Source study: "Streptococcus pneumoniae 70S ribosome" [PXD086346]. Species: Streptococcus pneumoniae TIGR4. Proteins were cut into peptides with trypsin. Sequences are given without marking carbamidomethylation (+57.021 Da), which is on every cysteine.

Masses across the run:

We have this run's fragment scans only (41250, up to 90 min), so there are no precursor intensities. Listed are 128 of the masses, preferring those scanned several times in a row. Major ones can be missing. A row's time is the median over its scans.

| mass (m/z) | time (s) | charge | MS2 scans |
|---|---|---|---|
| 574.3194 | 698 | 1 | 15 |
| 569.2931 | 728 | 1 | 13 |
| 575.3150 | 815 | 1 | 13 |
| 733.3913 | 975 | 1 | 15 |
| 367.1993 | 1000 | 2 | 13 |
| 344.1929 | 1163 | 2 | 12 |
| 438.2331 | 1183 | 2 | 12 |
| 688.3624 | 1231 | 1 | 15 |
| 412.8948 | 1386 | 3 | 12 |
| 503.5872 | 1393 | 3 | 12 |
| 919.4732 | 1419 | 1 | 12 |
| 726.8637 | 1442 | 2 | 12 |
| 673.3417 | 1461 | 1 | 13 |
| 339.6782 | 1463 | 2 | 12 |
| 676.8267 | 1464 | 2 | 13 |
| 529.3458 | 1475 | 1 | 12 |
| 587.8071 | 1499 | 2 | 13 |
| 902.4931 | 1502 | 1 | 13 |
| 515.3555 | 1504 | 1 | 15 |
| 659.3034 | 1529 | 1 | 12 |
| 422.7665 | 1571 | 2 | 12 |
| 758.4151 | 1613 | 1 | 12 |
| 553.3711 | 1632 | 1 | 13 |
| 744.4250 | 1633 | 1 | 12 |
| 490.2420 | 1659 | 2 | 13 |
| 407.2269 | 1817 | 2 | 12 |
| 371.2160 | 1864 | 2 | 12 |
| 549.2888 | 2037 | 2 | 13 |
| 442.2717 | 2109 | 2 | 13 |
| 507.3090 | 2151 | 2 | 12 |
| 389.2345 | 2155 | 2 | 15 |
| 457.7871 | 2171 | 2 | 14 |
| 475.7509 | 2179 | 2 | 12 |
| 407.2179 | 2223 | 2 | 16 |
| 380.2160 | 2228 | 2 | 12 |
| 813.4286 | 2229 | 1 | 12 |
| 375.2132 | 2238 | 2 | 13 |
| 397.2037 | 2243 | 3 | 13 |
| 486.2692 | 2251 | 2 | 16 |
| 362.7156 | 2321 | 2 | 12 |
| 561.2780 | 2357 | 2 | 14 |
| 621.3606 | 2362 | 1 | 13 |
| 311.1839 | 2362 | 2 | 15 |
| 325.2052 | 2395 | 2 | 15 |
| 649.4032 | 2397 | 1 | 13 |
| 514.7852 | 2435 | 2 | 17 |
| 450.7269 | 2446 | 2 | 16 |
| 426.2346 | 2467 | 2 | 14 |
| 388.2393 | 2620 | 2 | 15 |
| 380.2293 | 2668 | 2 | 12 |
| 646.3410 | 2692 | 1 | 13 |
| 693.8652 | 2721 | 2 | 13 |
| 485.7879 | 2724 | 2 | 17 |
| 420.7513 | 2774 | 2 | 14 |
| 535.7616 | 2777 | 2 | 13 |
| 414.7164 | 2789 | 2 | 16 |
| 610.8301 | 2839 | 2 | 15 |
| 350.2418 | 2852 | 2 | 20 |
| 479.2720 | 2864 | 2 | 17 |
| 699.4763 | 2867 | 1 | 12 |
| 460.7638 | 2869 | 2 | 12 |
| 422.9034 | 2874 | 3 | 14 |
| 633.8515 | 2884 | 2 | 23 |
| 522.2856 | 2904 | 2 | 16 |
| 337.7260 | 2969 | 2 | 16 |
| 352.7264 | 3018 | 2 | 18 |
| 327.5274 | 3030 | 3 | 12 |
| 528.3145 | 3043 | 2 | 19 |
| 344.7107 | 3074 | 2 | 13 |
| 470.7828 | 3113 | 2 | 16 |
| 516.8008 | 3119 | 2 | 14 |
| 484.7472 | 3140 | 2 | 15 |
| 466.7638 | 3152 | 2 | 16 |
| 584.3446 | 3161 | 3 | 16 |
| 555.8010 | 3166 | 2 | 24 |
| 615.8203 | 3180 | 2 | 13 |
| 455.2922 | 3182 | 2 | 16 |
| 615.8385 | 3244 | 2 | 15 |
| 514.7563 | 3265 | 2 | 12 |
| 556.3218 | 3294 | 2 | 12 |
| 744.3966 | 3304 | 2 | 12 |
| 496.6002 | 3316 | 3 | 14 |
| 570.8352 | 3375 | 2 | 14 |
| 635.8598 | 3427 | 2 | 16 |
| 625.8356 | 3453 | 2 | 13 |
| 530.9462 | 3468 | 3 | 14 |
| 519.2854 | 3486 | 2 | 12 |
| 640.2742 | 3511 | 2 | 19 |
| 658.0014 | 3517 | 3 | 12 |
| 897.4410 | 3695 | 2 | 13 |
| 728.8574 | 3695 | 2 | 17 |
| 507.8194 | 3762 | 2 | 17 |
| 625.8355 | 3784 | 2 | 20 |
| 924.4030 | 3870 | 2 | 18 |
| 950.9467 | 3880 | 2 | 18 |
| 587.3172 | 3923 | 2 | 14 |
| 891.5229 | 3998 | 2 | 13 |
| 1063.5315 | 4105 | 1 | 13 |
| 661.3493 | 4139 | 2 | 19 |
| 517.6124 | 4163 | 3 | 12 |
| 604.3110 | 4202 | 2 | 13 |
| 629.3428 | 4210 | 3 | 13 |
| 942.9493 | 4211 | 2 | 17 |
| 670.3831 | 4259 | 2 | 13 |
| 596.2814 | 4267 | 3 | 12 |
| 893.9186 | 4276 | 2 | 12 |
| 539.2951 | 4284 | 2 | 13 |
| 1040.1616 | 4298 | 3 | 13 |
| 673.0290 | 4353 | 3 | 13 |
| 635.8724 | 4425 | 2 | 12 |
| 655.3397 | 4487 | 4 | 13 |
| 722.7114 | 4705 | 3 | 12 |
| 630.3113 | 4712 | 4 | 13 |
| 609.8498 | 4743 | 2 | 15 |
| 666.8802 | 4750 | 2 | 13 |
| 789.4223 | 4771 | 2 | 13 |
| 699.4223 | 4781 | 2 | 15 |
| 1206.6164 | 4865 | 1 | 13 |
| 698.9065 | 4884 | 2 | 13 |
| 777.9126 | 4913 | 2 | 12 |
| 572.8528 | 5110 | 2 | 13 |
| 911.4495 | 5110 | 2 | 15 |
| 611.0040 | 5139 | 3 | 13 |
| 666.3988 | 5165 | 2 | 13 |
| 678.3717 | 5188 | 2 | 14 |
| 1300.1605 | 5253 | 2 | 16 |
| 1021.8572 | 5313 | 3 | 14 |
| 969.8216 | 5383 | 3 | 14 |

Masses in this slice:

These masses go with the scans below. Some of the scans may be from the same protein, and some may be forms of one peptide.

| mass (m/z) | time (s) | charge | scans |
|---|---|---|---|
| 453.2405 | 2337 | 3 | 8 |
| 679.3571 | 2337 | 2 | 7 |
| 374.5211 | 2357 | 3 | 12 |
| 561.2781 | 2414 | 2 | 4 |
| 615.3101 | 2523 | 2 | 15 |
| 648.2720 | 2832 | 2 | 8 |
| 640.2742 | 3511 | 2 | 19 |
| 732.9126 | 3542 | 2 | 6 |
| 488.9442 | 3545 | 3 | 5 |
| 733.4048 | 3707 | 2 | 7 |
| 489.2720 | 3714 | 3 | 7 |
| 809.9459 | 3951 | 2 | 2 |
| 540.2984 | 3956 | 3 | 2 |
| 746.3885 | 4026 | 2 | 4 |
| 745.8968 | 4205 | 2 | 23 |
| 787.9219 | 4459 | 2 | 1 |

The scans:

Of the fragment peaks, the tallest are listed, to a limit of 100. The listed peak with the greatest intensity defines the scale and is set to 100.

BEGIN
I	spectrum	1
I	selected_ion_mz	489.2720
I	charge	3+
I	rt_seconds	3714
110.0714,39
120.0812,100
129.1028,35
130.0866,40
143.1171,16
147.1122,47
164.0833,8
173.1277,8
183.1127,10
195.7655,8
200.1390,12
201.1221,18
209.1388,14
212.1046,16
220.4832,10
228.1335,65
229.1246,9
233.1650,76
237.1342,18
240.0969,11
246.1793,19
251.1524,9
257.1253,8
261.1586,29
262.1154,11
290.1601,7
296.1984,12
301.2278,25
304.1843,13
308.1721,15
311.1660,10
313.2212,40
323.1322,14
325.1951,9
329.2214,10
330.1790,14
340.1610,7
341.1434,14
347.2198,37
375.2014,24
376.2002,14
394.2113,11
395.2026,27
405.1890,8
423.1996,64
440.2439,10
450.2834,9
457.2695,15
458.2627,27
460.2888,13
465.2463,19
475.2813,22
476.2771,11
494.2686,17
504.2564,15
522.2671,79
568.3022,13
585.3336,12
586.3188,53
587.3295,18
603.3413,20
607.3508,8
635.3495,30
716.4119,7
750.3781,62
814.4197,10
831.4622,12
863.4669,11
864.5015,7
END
Interpreted peaks: 147.1122: y1+; 246.1793: y2+; 475.2813: y4+; 603.3413: y5+; 831.4622: y7+; 423.1996: b4+; 212.1046: b4++; 522.2671: b5+; 635.3495: b6+; 750.3781: b7+; 863.4669: b8+; 129.1028: y1-H2O+; 130.0866: y1-NH3+; 329.2214: y3-H2O+; 457.2695: y4-H2O+; 458.2627: y4-NH3+; 585.3336: y5-H2O+; 586.3188: y5-NH3+; 814.4197: y7-NH3+; 405.1890: b4-H2O+; 504.2564: b5-H2O+; 395.2026: a4+; 494.2686: a5+; 173.1277: int. TV-CO; 183.1127: int. TV-H2O; 201.1221: int. TV; 209.1388: int. HV-CO; 237.1342: int. HV; 251.1524: int. IH; 257.1253: int. QQ; 308.1721: int. GIH; 465.2463: int. HVID; 110.0714: immonium H
Peptide: N[Deamidated]GIHVIDLQQTVK
Estimated probability: 0.98
Close rivals: none
Protein: Small ribosomal subunit protein uS2 (rpsB, Q97N56)

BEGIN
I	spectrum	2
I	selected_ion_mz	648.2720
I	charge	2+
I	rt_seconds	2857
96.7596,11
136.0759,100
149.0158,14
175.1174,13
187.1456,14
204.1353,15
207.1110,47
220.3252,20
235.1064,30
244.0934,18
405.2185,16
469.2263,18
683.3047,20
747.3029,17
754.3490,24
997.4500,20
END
Interpreted peaks: 175.1174: y1+; 469.2263: y3+; 747.3029: y5+; 235.1064: b2+; 754.3490: y6-CH4SO+; 207.1110: a2+; 244.0934: int. DQ; 136.0759: immonium Y
Peptide: YADQAYDFM[Oxidation]R
Estimated probability: 0.90
Close rivals: none
Protein: Small ribosomal subunit protein uS2 (rpsB, Q97N56)

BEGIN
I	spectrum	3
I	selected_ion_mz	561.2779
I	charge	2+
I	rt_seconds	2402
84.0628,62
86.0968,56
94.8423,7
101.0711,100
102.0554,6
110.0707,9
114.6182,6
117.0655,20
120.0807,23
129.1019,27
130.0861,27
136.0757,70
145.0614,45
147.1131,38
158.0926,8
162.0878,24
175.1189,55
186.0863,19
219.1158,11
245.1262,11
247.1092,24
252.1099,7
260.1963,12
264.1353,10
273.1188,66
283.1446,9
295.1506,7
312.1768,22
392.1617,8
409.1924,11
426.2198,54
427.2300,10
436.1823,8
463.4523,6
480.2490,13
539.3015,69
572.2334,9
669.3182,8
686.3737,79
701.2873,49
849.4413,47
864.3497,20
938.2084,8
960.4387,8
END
Interpreted peaks: 175.1189: y1+; 312.1768: y2+; 426.2198: y3+; 539.3015: y4+; 686.3737: y5+; 849.4413: y6+; 145.0614: b2+; 273.1188: b3+; 436.1823: b4+; 158.0926: y1-NH3+; 295.1506: y2-NH3+; 409.1924: y3-NH3+; 117.0655: a2+; 245.1262: a3+; 186.0863: int. GQ; 252.1099: int. NH; 86.0968: immonium L/I; 101.0711: immonium Q; 110.0707: immonium H; 120.0807: immonium F; 136.0757: immonium Y
Peptide: SGQYFINHR
Estimated probability: 0.99
Close rivals: none
Protein: Small ribosomal subunit protein uS2 (rpsB, Q97N56)

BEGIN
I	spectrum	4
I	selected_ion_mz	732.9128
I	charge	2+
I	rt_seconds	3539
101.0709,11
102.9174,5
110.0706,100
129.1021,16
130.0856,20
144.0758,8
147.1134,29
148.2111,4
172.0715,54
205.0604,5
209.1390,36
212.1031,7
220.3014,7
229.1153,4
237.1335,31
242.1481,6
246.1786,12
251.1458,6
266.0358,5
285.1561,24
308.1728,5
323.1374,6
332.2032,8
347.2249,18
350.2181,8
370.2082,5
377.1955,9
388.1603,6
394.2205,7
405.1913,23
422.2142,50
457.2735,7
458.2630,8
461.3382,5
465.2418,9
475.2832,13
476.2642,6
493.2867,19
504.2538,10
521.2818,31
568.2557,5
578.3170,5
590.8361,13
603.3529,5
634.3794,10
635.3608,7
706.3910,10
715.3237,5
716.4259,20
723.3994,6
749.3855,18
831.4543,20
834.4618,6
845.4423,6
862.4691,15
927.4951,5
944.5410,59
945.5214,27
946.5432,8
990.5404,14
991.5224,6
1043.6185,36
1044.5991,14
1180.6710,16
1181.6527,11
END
Compared with scan 1, this peptide measures about 0.98 Da lighter. The peaks in common include that scan's y1+, y2+, y4+, y5+ and y7+. Shifted by that mass: scan 1's b4+ to 422.2142, b5+ to 521.2818, b6+ to 634.3794, b7+ to 749.3855, b8+ to 862.4691.
Interpreted peaks: 147.1134: y1+; 246.1786: y2+; 347.2249: y3+; 475.2832: y4+; 603.3529: y5+; 716.4259: y6+; 831.4543: y7+; 944.5410: y8+; 1043.6185: y9+; 1180.6710: y10+; 590.8361: y10++; 172.0715: b2+; 285.1561: b3+; 422.2142: b4+; 521.2818: b5+; 634.3794: b6+; 749.3855: b7+; 862.4691: b8+; 990.5404: b9+; 129.1021: y1-H2O+; 130.0856: y1-NH3+; 457.2735: y4-H2O+; 458.2630: y4-NH3+; 405.1913: b4-NH3+; 504.2538: b5-NH3+; 845.4423: b8-NH3+; 144.0758: a2+; 394.2205: a4+; 493.2867: a5+; 209.1390: int. HV-CO; 237.1335: int. HV; 242.1481: int. LQ; 308.1728: int. GIH; 350.2181: int. IHV; 370.2082: int. LQQ; 465.2418: int. HVID; 101.0709: immonium Q; 110.0706: immonium H
Peptide: NGIHVIDLQQTVK
Estimated probability: 0.99
Close rivals: none
Protein: Small ribosomal subunit protein uS2 (rpsB, Q97N56)

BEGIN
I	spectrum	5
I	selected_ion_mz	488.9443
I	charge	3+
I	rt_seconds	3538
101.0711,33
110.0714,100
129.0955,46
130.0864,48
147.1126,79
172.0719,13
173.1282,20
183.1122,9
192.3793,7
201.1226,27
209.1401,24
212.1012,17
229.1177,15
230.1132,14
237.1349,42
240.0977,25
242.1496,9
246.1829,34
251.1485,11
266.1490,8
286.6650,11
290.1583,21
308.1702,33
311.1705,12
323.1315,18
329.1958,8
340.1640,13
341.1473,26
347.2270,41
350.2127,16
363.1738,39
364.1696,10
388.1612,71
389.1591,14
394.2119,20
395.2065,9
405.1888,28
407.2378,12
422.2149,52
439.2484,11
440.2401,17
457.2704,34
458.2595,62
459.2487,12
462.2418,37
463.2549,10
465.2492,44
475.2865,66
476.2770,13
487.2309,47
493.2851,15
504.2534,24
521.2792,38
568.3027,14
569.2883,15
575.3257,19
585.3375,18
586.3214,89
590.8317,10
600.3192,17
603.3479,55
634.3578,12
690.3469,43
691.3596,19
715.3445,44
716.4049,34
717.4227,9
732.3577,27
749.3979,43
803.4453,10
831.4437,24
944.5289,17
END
The same neutral mass as scan 4, in a different charge state and at about the same time. The peaks in common include that scan's y1+, y2+, y3+, y4+, y5+, y7+, y8+ and y10++.
Interpreted peaks: 147.1126: y1+; 246.1829: y2+; 347.2270: y3+; 475.2865: y4+; 603.3479: y5+; 831.4437: y7+; 944.5289: y8+; 590.8317: y10++; 172.0719: b2+; 422.2149: b4+; 521.2792: b5+; 634.3578: b6+; 749.3979: b7+; 130.0864: y1-NH3+; 457.2704: y4-H2O+; 458.2595: y4-NH3+; 585.3375: y5-H2O+; 586.3214: y5-NH3+; 405.1888: b4-NH3+; 504.2534: b5-NH3+; 732.3577: b7-NH3+; 493.2851: a5+; 173.1282: int. TV-CO; 183.1122: int. TV-H2O; 201.1226: int. TV; 209.1401: int. HV-CO; 212.1012: int. QT-H2O; 229.1177: int. ID; 230.1132: int. QT; 237.1349: int. HV; 242.1496: int. LQ; 251.1485: int. IH; 308.1702: int. GIH; 407.2378: int. GIHV; 101.0711: immonium Q; 110.0714: immonium H
Peptide: NGIHVIDLQQTVK
Estimated probability: 0.99
Close rivals: none
Protein: Small ribosomal subunit protein uS2 (rpsB, Q97N56)

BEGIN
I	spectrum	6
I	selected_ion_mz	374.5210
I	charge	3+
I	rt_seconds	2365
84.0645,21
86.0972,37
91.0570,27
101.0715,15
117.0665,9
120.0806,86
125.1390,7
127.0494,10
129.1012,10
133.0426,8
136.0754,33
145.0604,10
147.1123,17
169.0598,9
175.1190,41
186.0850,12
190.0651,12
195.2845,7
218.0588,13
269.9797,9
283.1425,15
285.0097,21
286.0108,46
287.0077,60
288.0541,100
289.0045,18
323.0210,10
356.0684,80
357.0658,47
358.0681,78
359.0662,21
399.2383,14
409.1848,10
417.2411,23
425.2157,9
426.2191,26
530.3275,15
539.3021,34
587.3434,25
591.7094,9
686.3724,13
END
The same neutral mass as scan 3, at another charge. Shared peaks include scan 3's b2+, y1+, y3+, y4+ and y5+.
Interpreted peaks: 175.1190: y1+; 426.2191: y3+; 539.3021: y4+; 686.3724: y5+; 425.2157: y6++; 145.0604: b2+; 127.0494: b2-H2O+; 117.0665: a2+; 86.0972: immonium L/I; 101.0715: immonium Q; 120.0806: immonium F; 136.0754: immonium Y
Peptide: SGQYFINHR
Estimated probability: 0.99
Close rivals: none
Protein: Small ribosomal subunit protein uS2 (rpsB, Q97N56)

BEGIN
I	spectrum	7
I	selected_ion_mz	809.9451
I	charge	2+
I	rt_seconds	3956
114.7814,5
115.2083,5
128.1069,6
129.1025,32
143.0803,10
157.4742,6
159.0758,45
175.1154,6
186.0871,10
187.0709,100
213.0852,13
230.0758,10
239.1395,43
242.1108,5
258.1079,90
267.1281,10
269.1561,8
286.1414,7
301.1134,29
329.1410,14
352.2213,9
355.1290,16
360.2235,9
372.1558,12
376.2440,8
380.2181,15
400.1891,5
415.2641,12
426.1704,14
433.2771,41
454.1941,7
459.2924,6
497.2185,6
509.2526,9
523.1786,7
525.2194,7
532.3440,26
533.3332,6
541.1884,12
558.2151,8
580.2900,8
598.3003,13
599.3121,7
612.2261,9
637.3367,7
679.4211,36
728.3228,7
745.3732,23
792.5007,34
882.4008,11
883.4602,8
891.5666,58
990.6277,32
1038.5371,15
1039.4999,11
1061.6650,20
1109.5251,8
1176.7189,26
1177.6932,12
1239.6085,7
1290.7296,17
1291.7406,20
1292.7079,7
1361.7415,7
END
Interpreted peaks: 433.2771: y4+; 532.3440: y5+; 679.4211: y6+; 792.5007: y7+; 891.5666: y8+; 990.6277: y9+; 1061.6650: y10+; 1176.7189: y11+; 1290.7296: y12+; 187.0709: b2+; 258.1079: b3+; 329.1410: b4+; 558.2151: b6+; 728.3228: b8+; 129.1025: y1-H2O+; 415.2641: y4-H2O+; 426.1704: b5-NH3+; 541.1884: b6-NH3+; 612.2261: b7-NH3+; 159.0758: a2+; 143.0803: int. AA; 186.0871: int. AN; 230.0758: int. ND; 286.1414: int. DAV; 301.1134: int. AND; 459.2924: int. VVLF; 1291.7406: y12+ iso1
Peptide: DAAANDAVVLFVGTKK
Estimated probability: 0.99
Close rivals: none
Protein: Small ribosomal subunit protein uS2 (rpsB, Q97N56)

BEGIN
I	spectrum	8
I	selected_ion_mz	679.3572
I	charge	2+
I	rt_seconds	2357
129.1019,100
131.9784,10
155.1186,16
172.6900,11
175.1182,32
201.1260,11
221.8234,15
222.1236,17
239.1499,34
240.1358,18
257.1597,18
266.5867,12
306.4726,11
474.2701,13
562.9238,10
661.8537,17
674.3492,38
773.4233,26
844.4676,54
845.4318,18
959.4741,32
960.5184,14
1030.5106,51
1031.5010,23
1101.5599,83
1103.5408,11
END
Interpreted peaks: 175.1182: y1+; 474.2701: y4+; 674.3492: y6+; 773.4233: y7+; 844.4676: y8+; 959.4741: y9+; 1030.5106: y10+; 1101.5599: y11+; 257.1597: b2+; 239.1499: b2-H2O+; 240.1358: b2-NH3+
Peptide: KQAADAVAEEAVR
Estimated probability: 0.99
Close rivals: none
Protein: Small ribosomal subunit protein uS2 (rpsB, Q97N56)

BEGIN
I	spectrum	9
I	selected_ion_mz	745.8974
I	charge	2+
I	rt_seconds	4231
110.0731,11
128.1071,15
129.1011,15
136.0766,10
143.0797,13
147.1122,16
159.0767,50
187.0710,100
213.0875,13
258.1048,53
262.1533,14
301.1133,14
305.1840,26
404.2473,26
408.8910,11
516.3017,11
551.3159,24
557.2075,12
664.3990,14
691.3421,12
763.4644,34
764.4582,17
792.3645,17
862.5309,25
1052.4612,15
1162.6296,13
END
Relative to scan 7, this peptide measures about 128.10 Da lighter. The peaks in common include scan 7's b2+ and b3+. Moved by the same mass: that scan's y4+ to 305.1840 (y3+ here), y5+ to 404.2473 (y4+ here), y6+ to 551.3159 (y5+ here), y7+ to 664.3990 (y6+ here), y8+ to 763.4644 (y7+ here).
Interpreted peaks: 147.1122: y1+; 305.1840: y3+; 404.2473: y4+; 551.3159: y5+; 664.3990: y6+; 763.4644: y7+; 862.5309: y8+; 1162.6296: y11+; 187.0710: b2+; 258.1048: b3+; 129.1011: y1-H2O+; 159.0767: a2+; 143.0797: int. AA; 301.1133: int. AND
Peptide: DAAANDAVVLFVGTK
Estimated probability: 0.99
Close rivals: none
Protein: Small ribosomal subunit protein uS2 (rpsB, Q97N56)

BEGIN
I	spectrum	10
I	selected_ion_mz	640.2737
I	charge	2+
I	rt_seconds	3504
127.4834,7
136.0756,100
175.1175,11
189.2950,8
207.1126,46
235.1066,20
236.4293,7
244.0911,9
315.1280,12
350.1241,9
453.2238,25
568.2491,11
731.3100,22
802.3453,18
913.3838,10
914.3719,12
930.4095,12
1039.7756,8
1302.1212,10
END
Compared with scan 2, the neutral mass is about 16.00 Da lighter. Recurring here: that scan's b2+ and y1+. Shifted by that mass: that scan's y3+ to 453.2238, y5+ to 731.3100.
Interpreted peaks: 175.1175: y1+; 453.2238: y3+; 568.2491: y4+; 731.3100: y5+; 802.3453: y6+; 930.4095: y7+; 235.1066: b2+; 913.3838: y7-NH3+; 207.1126: a2+; 244.0911: int. DQ; 315.1280: int. ADQ; 136.0756: immonium Y
Peptide: YADQAYDFMR
Estimated probability: 0.99
Close rivals: none
Protein: Small ribosomal subunit protein uS2 (rpsB, Q97N56)

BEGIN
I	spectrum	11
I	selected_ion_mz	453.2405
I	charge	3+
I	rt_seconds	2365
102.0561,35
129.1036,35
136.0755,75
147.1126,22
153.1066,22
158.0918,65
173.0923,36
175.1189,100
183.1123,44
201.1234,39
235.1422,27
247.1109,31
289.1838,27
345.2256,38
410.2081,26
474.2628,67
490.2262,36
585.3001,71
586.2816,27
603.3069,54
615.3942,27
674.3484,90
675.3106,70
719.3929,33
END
The same neutral mass as scan 8, at another charge and at about the same time. Recurring here: that scan's y1+, y4+ and y6+.
Interpreted peaks: 175.1189: y1+; 345.2256: y3+; 474.2628: y4+; 603.3069: y5+; 674.3484: y6+; 585.3001: b6+; 158.0918: y1-NH3+; 586.2816: y5-NH3+; 102.0561: immonium E
Peptide: KQAADAVAEEAVR
Estimated probability: 0.99
Close rivals: none
Protein: Small ribosomal subunit protein uS2 (rpsB, Q97N56)

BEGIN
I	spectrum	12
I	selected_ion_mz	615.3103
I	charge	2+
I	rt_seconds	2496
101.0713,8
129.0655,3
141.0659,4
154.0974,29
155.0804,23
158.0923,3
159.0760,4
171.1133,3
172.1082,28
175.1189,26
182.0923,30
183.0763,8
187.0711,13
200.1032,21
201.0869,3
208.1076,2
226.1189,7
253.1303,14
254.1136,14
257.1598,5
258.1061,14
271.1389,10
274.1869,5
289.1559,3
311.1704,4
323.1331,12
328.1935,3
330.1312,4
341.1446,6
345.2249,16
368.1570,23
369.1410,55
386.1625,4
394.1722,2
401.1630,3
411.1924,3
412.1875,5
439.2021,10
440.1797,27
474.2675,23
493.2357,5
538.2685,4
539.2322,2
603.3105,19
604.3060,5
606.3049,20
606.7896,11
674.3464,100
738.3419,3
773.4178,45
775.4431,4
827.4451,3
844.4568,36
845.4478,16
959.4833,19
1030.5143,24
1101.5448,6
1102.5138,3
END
Against scan 11, this peptide measures about 128.09 Da lighter. Shared peaks include that scan's y1+, y3+, y4+, y5+ and y6+.
Interpreted peaks: 175.1189: y1+; 274.1869: y2+; 345.2249: y3+; 474.2675: y4+; 603.3105: y5+; 674.3464: y6+; 773.4178: y7+; 844.4568: y8+; 959.4833: y9+; 1030.5143: y10+; 1101.5448: y11+; 200.1032: b2+; 271.1389: b3+; 386.1625: b4+; 158.0923: y1-NH3+; 257.1598: y2-NH3+; 328.1935: y3-NH3+; 182.0923: b2-H2O+; 183.0763: b2-NH3+; 253.1303: b3-H2O+; 254.1136: b3-NH3+; 368.1570: b4-H2O+; 369.1410: b4-NH3+; 440.1797: b5-NH3+; 538.2685: b6-H2O+; 738.3419: b8-H2O+; 101.0713: a1+; 172.1082: a2+; 606.3049: p-H2O++; 606.7896: p-NH3++; 159.0760: int. AD-CO; 171.1133: int. AV; 187.0711: int. AD; 201.0869: int. AE; 258.1061: int. AAD; 330.1312: int. AEE
Peptide: QAADAVAEEAVR
Estimated probability: 0.99
Close rivals: none
Protein: Small ribosomal subunit protein uS2 (rpsB, Q97N56)

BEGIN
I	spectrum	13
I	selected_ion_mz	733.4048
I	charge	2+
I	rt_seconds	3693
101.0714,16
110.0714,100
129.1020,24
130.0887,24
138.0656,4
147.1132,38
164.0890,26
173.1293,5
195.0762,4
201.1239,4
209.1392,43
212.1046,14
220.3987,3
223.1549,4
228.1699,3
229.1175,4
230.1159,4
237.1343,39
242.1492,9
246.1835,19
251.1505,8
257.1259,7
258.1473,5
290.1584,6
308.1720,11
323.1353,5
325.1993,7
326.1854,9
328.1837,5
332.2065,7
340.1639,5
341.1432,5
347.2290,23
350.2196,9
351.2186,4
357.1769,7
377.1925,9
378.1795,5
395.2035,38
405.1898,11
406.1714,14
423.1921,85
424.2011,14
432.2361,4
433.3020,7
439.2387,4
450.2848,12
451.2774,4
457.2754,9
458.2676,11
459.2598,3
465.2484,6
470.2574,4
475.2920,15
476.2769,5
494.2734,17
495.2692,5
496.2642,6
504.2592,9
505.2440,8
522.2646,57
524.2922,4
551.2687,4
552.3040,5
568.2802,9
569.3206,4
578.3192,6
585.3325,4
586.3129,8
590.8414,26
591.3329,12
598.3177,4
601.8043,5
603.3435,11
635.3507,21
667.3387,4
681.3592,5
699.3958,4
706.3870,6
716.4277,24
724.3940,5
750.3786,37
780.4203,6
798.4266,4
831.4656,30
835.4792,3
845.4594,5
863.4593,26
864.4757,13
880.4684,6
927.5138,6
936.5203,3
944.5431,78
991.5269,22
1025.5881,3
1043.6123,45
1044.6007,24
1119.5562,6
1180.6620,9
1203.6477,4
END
Same neutral mass as scan 1, in a different charge state and at about the same time. The peaks in common include scan 1's b6+, b7+, b8+, y1+, y2+, y4+, y5+ and y7+.
Interpreted peaks: 147.1132: y1+; 246.1835: y2+; 347.2290: y3+; 475.2920: y4+; 603.3435: y5+; 716.4277: y6+; 831.4656: y7+; 944.5431: y8+; 1043.6123: y9+; 1180.6620: y10+; 590.8414: y10++; 423.1921: b4+; 522.2646: b5+; 635.3507: b6+; 750.3786: b7+; 863.4593: b8+; 432.2361: b8++; 991.5269: b9+; 496.2642: b9++; 129.1020: y1-H2O+; 130.0887: y1-NH3+; 228.1699: y2-H2O+; 457.2754: y4-H2O+; 458.2676: y4-NH3+; 585.3325: y5-H2O+; 586.3129: y5-NH3+; 699.3958: y6-NH3+; 927.5138: y8-NH3+; 1025.5881: y9-H2O+; 405.1898: b4-H2O+; 406.1714: b4-NH3+; 504.2592: b5-H2O+; 505.2440: b5-NH3+; 845.4594: b8-H2O+; 601.8043: b11-H2O++; 258.1473: a3+; 395.2035: a4+; 494.2734: a5+; 724.3940: p-H2O++; 173.1293: int. TV-CO; 201.1239: int. TV; 209.1392: int. HV-CO; 212.1046: int. QT-H2O; 223.1549: int. IH-CO; 229.1175: int. ID; 230.1159: int. QT; 237.1343: int. HV; 242.1492: int. LQ; 251.1505: int. IH; 257.1259: int. QQ; 308.1720: int. GIH; 350.2196: int. IHV; 357.1769: int. DLQ; 465.2484: int. HVID; 101.0714: immonium Q; 110.0714: immonium H
Peptide: N[Deamidated]GIHVIDLQQTVK
Estimated probability: 0.95
Close rivals: none
Protein: Small ribosomal subunit protein uS2 (rpsB, Q97N56)

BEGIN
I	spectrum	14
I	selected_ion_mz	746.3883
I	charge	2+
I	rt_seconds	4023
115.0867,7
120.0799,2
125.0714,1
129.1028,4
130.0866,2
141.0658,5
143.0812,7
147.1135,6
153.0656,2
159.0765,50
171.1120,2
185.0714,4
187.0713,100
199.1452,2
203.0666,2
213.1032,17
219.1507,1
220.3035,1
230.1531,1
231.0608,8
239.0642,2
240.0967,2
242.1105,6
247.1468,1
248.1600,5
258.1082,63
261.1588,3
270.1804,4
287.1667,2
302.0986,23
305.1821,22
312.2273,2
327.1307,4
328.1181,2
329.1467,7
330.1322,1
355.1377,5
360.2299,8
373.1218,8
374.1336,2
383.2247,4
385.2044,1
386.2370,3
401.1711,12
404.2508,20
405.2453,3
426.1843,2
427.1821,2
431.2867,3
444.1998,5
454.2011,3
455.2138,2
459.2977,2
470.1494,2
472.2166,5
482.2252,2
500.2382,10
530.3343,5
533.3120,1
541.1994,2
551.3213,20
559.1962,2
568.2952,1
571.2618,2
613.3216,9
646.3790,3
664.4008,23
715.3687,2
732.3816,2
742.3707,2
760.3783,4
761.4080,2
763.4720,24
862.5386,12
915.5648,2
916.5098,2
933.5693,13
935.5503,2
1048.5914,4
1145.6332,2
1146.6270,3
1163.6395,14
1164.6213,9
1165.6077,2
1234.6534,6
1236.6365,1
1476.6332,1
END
Relative to scan 9, the neutral mass is about 0.98 Da heavier. The peaks in common include that scan's b3+, y1+, y3+, y4+, y5+, y6+, y7+ and y8+.
Interpreted peaks: 147.1135: y1+; 248.1600: y2+; 305.1821: y3+; 404.2508: y4+; 551.3213: y5+; 664.4008: y6+; 763.4720: y7+; 862.5386: y8+; 933.5693: y9+; 1048.5914: y10+; 1163.6395: y11+; 1234.6534: y12+; 187.0713: b2+; 258.1082: b3+; 329.1467: b4+; 559.1962: b6+; 129.1028: y1-H2O+; 130.0866: y1-NH3+; 230.1531: y2-H2O+; 287.1667: y3-H2O+; 386.2370: y4-H2O+; 533.3120: y5-H2O+; 915.5648: y9-H2O+; 1145.6332: y11-H2O+; 1146.6270: y11-NH3+; 240.0967: b3-H2O+; 541.1994: b6-H2O+; 159.0765: a2+; 115.0867: int. AA-CO; 143.0812: int. AA; 171.1120: int. AV; 199.1452: int. VV; 203.0666: int. N[Deamidated]D-CO; 231.0608: int. N[Deamidated]D; 261.1588: int. LF; 270.1804: int. AVV; 302.0986: int. AN[Deamidated]D; 312.2273: int. VVL; 360.2299: int. VLF; 459.2977: int. VVLF; 120.0799: immonium F
Peptide: DAAAN[Deamidated]DAVVLFVGTK
Estimated probability: 0.99
Close rivals: none
Protein: Small ribosomal subunit protein uS2 (rpsB, Q97N56)

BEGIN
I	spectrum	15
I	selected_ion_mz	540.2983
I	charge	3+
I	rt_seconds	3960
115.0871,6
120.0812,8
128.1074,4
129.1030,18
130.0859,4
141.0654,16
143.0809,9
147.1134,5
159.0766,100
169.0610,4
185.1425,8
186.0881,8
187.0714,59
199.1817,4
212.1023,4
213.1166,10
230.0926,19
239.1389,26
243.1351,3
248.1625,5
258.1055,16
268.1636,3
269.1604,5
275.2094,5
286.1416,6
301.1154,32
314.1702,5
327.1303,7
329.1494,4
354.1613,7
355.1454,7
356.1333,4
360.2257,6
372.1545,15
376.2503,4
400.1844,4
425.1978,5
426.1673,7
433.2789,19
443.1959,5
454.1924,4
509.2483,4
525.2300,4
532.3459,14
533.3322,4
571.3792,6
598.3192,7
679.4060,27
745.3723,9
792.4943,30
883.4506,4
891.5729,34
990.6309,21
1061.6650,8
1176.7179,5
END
The same neutral mass as scan 7, in a different charge state and at about the same time. The peaks in common include scan 7's y4+, y5+, y6+, y7+, y8+, y9+, y10+ and y11+.
Interpreted peaks: 147.1134: y1+; 275.2094: y2+; 376.2503: y3+; 433.2789: y4+; 532.3459: y5+; 679.4060: y6+; 792.4943: y7+; 891.5729: y8+; 990.6309: y9+; 1061.6650: y10+; 1176.7179: y11+; 187.0714: b2+; 258.1055: b3+; 329.1494: b4+; 443.1959: b5+; 129.1030: y1-H2O+; 130.0859: y1-NH3+; 169.0610: b2-H2O+; 426.1673: b5-NH3+; 159.0766: a2+; 115.0871: int. AA-CO; 143.0809: int. AA; 186.0881: int. AN; 286.1416: int. DAV; 301.1154: int. AND; 360.2257: int. VLF; 372.1545: int. AAND; 400.1844: int. NDAV; 120.0812: immonium F
Peptide: DAAANDAVVLFVGTKK
Estimated probability: 0.99
Close rivals: none
Protein: Small ribosomal subunit protein uS2 (rpsB, Q97N56)

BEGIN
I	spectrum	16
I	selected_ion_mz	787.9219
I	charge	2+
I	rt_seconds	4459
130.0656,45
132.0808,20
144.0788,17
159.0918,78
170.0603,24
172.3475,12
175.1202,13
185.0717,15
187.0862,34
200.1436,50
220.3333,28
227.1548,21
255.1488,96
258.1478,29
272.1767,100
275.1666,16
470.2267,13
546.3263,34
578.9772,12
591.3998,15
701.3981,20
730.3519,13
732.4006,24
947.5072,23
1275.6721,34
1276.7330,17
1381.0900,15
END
Interpreted peaks: 275.1666: y2+; 546.3263: y5+; 732.4006: y6+; 947.5072: y8+; 1275.6721: y12+; 258.1478: y2-NH3+; 272.1767: a2+; 159.0918: immonium W
Peptide: WLGGTLTNWGTIQK
Estimated probability: 0.90
Close rivals: none
Protein: Small ribosomal subunit protein uS2 (rpsB, Q97N56)

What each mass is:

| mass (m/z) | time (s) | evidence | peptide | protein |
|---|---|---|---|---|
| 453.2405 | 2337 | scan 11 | KQAADAVAEEAVR | rpsB |
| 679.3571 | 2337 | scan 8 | KQAADAVAEEAVR | rpsB |
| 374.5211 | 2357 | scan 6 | SGQYFINHR | rpsB |
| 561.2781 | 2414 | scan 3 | SGQYFINHR | rpsB |
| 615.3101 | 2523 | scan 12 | QAADAVAEEAVR | rpsB |
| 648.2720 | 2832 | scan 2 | YADQAYDFM[Oxidation]R | rpsB |
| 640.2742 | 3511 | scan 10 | YADQAYDFMR | rpsB |
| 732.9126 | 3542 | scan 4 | NGIHVIDLQQTVK | rpsB |
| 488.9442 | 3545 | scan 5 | NGIHVIDLQQTVK | rpsB |
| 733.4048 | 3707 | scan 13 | N[Deamidated]GIHVIDLQQTVK | rpsB |
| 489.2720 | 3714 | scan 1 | N[Deamidated]GIHVIDLQQTVK | rpsB |
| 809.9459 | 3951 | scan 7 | DAAANDAVVLFVGTKK | rpsB |
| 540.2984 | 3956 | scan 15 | DAAANDAVVLFVGTKK | rpsB |
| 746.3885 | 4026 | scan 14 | DAAAN[Deamidated]DAVVLFVGTK | rpsB |
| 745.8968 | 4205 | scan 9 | DAAANDAVVLFVGTK | rpsB |
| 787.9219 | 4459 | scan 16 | WLGGTLTNWGTIQK | rpsB |

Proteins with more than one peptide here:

- Scans 1, 2, 3, 4, 5, 6, 7, 8, 9, 10, 11, 12, 13, 14, 15 and 16: 8 peptides of Small ribosomal subunit protein uS2 (rpsB, Q97N56). These scans cover residues 36-109 of its 259 residues.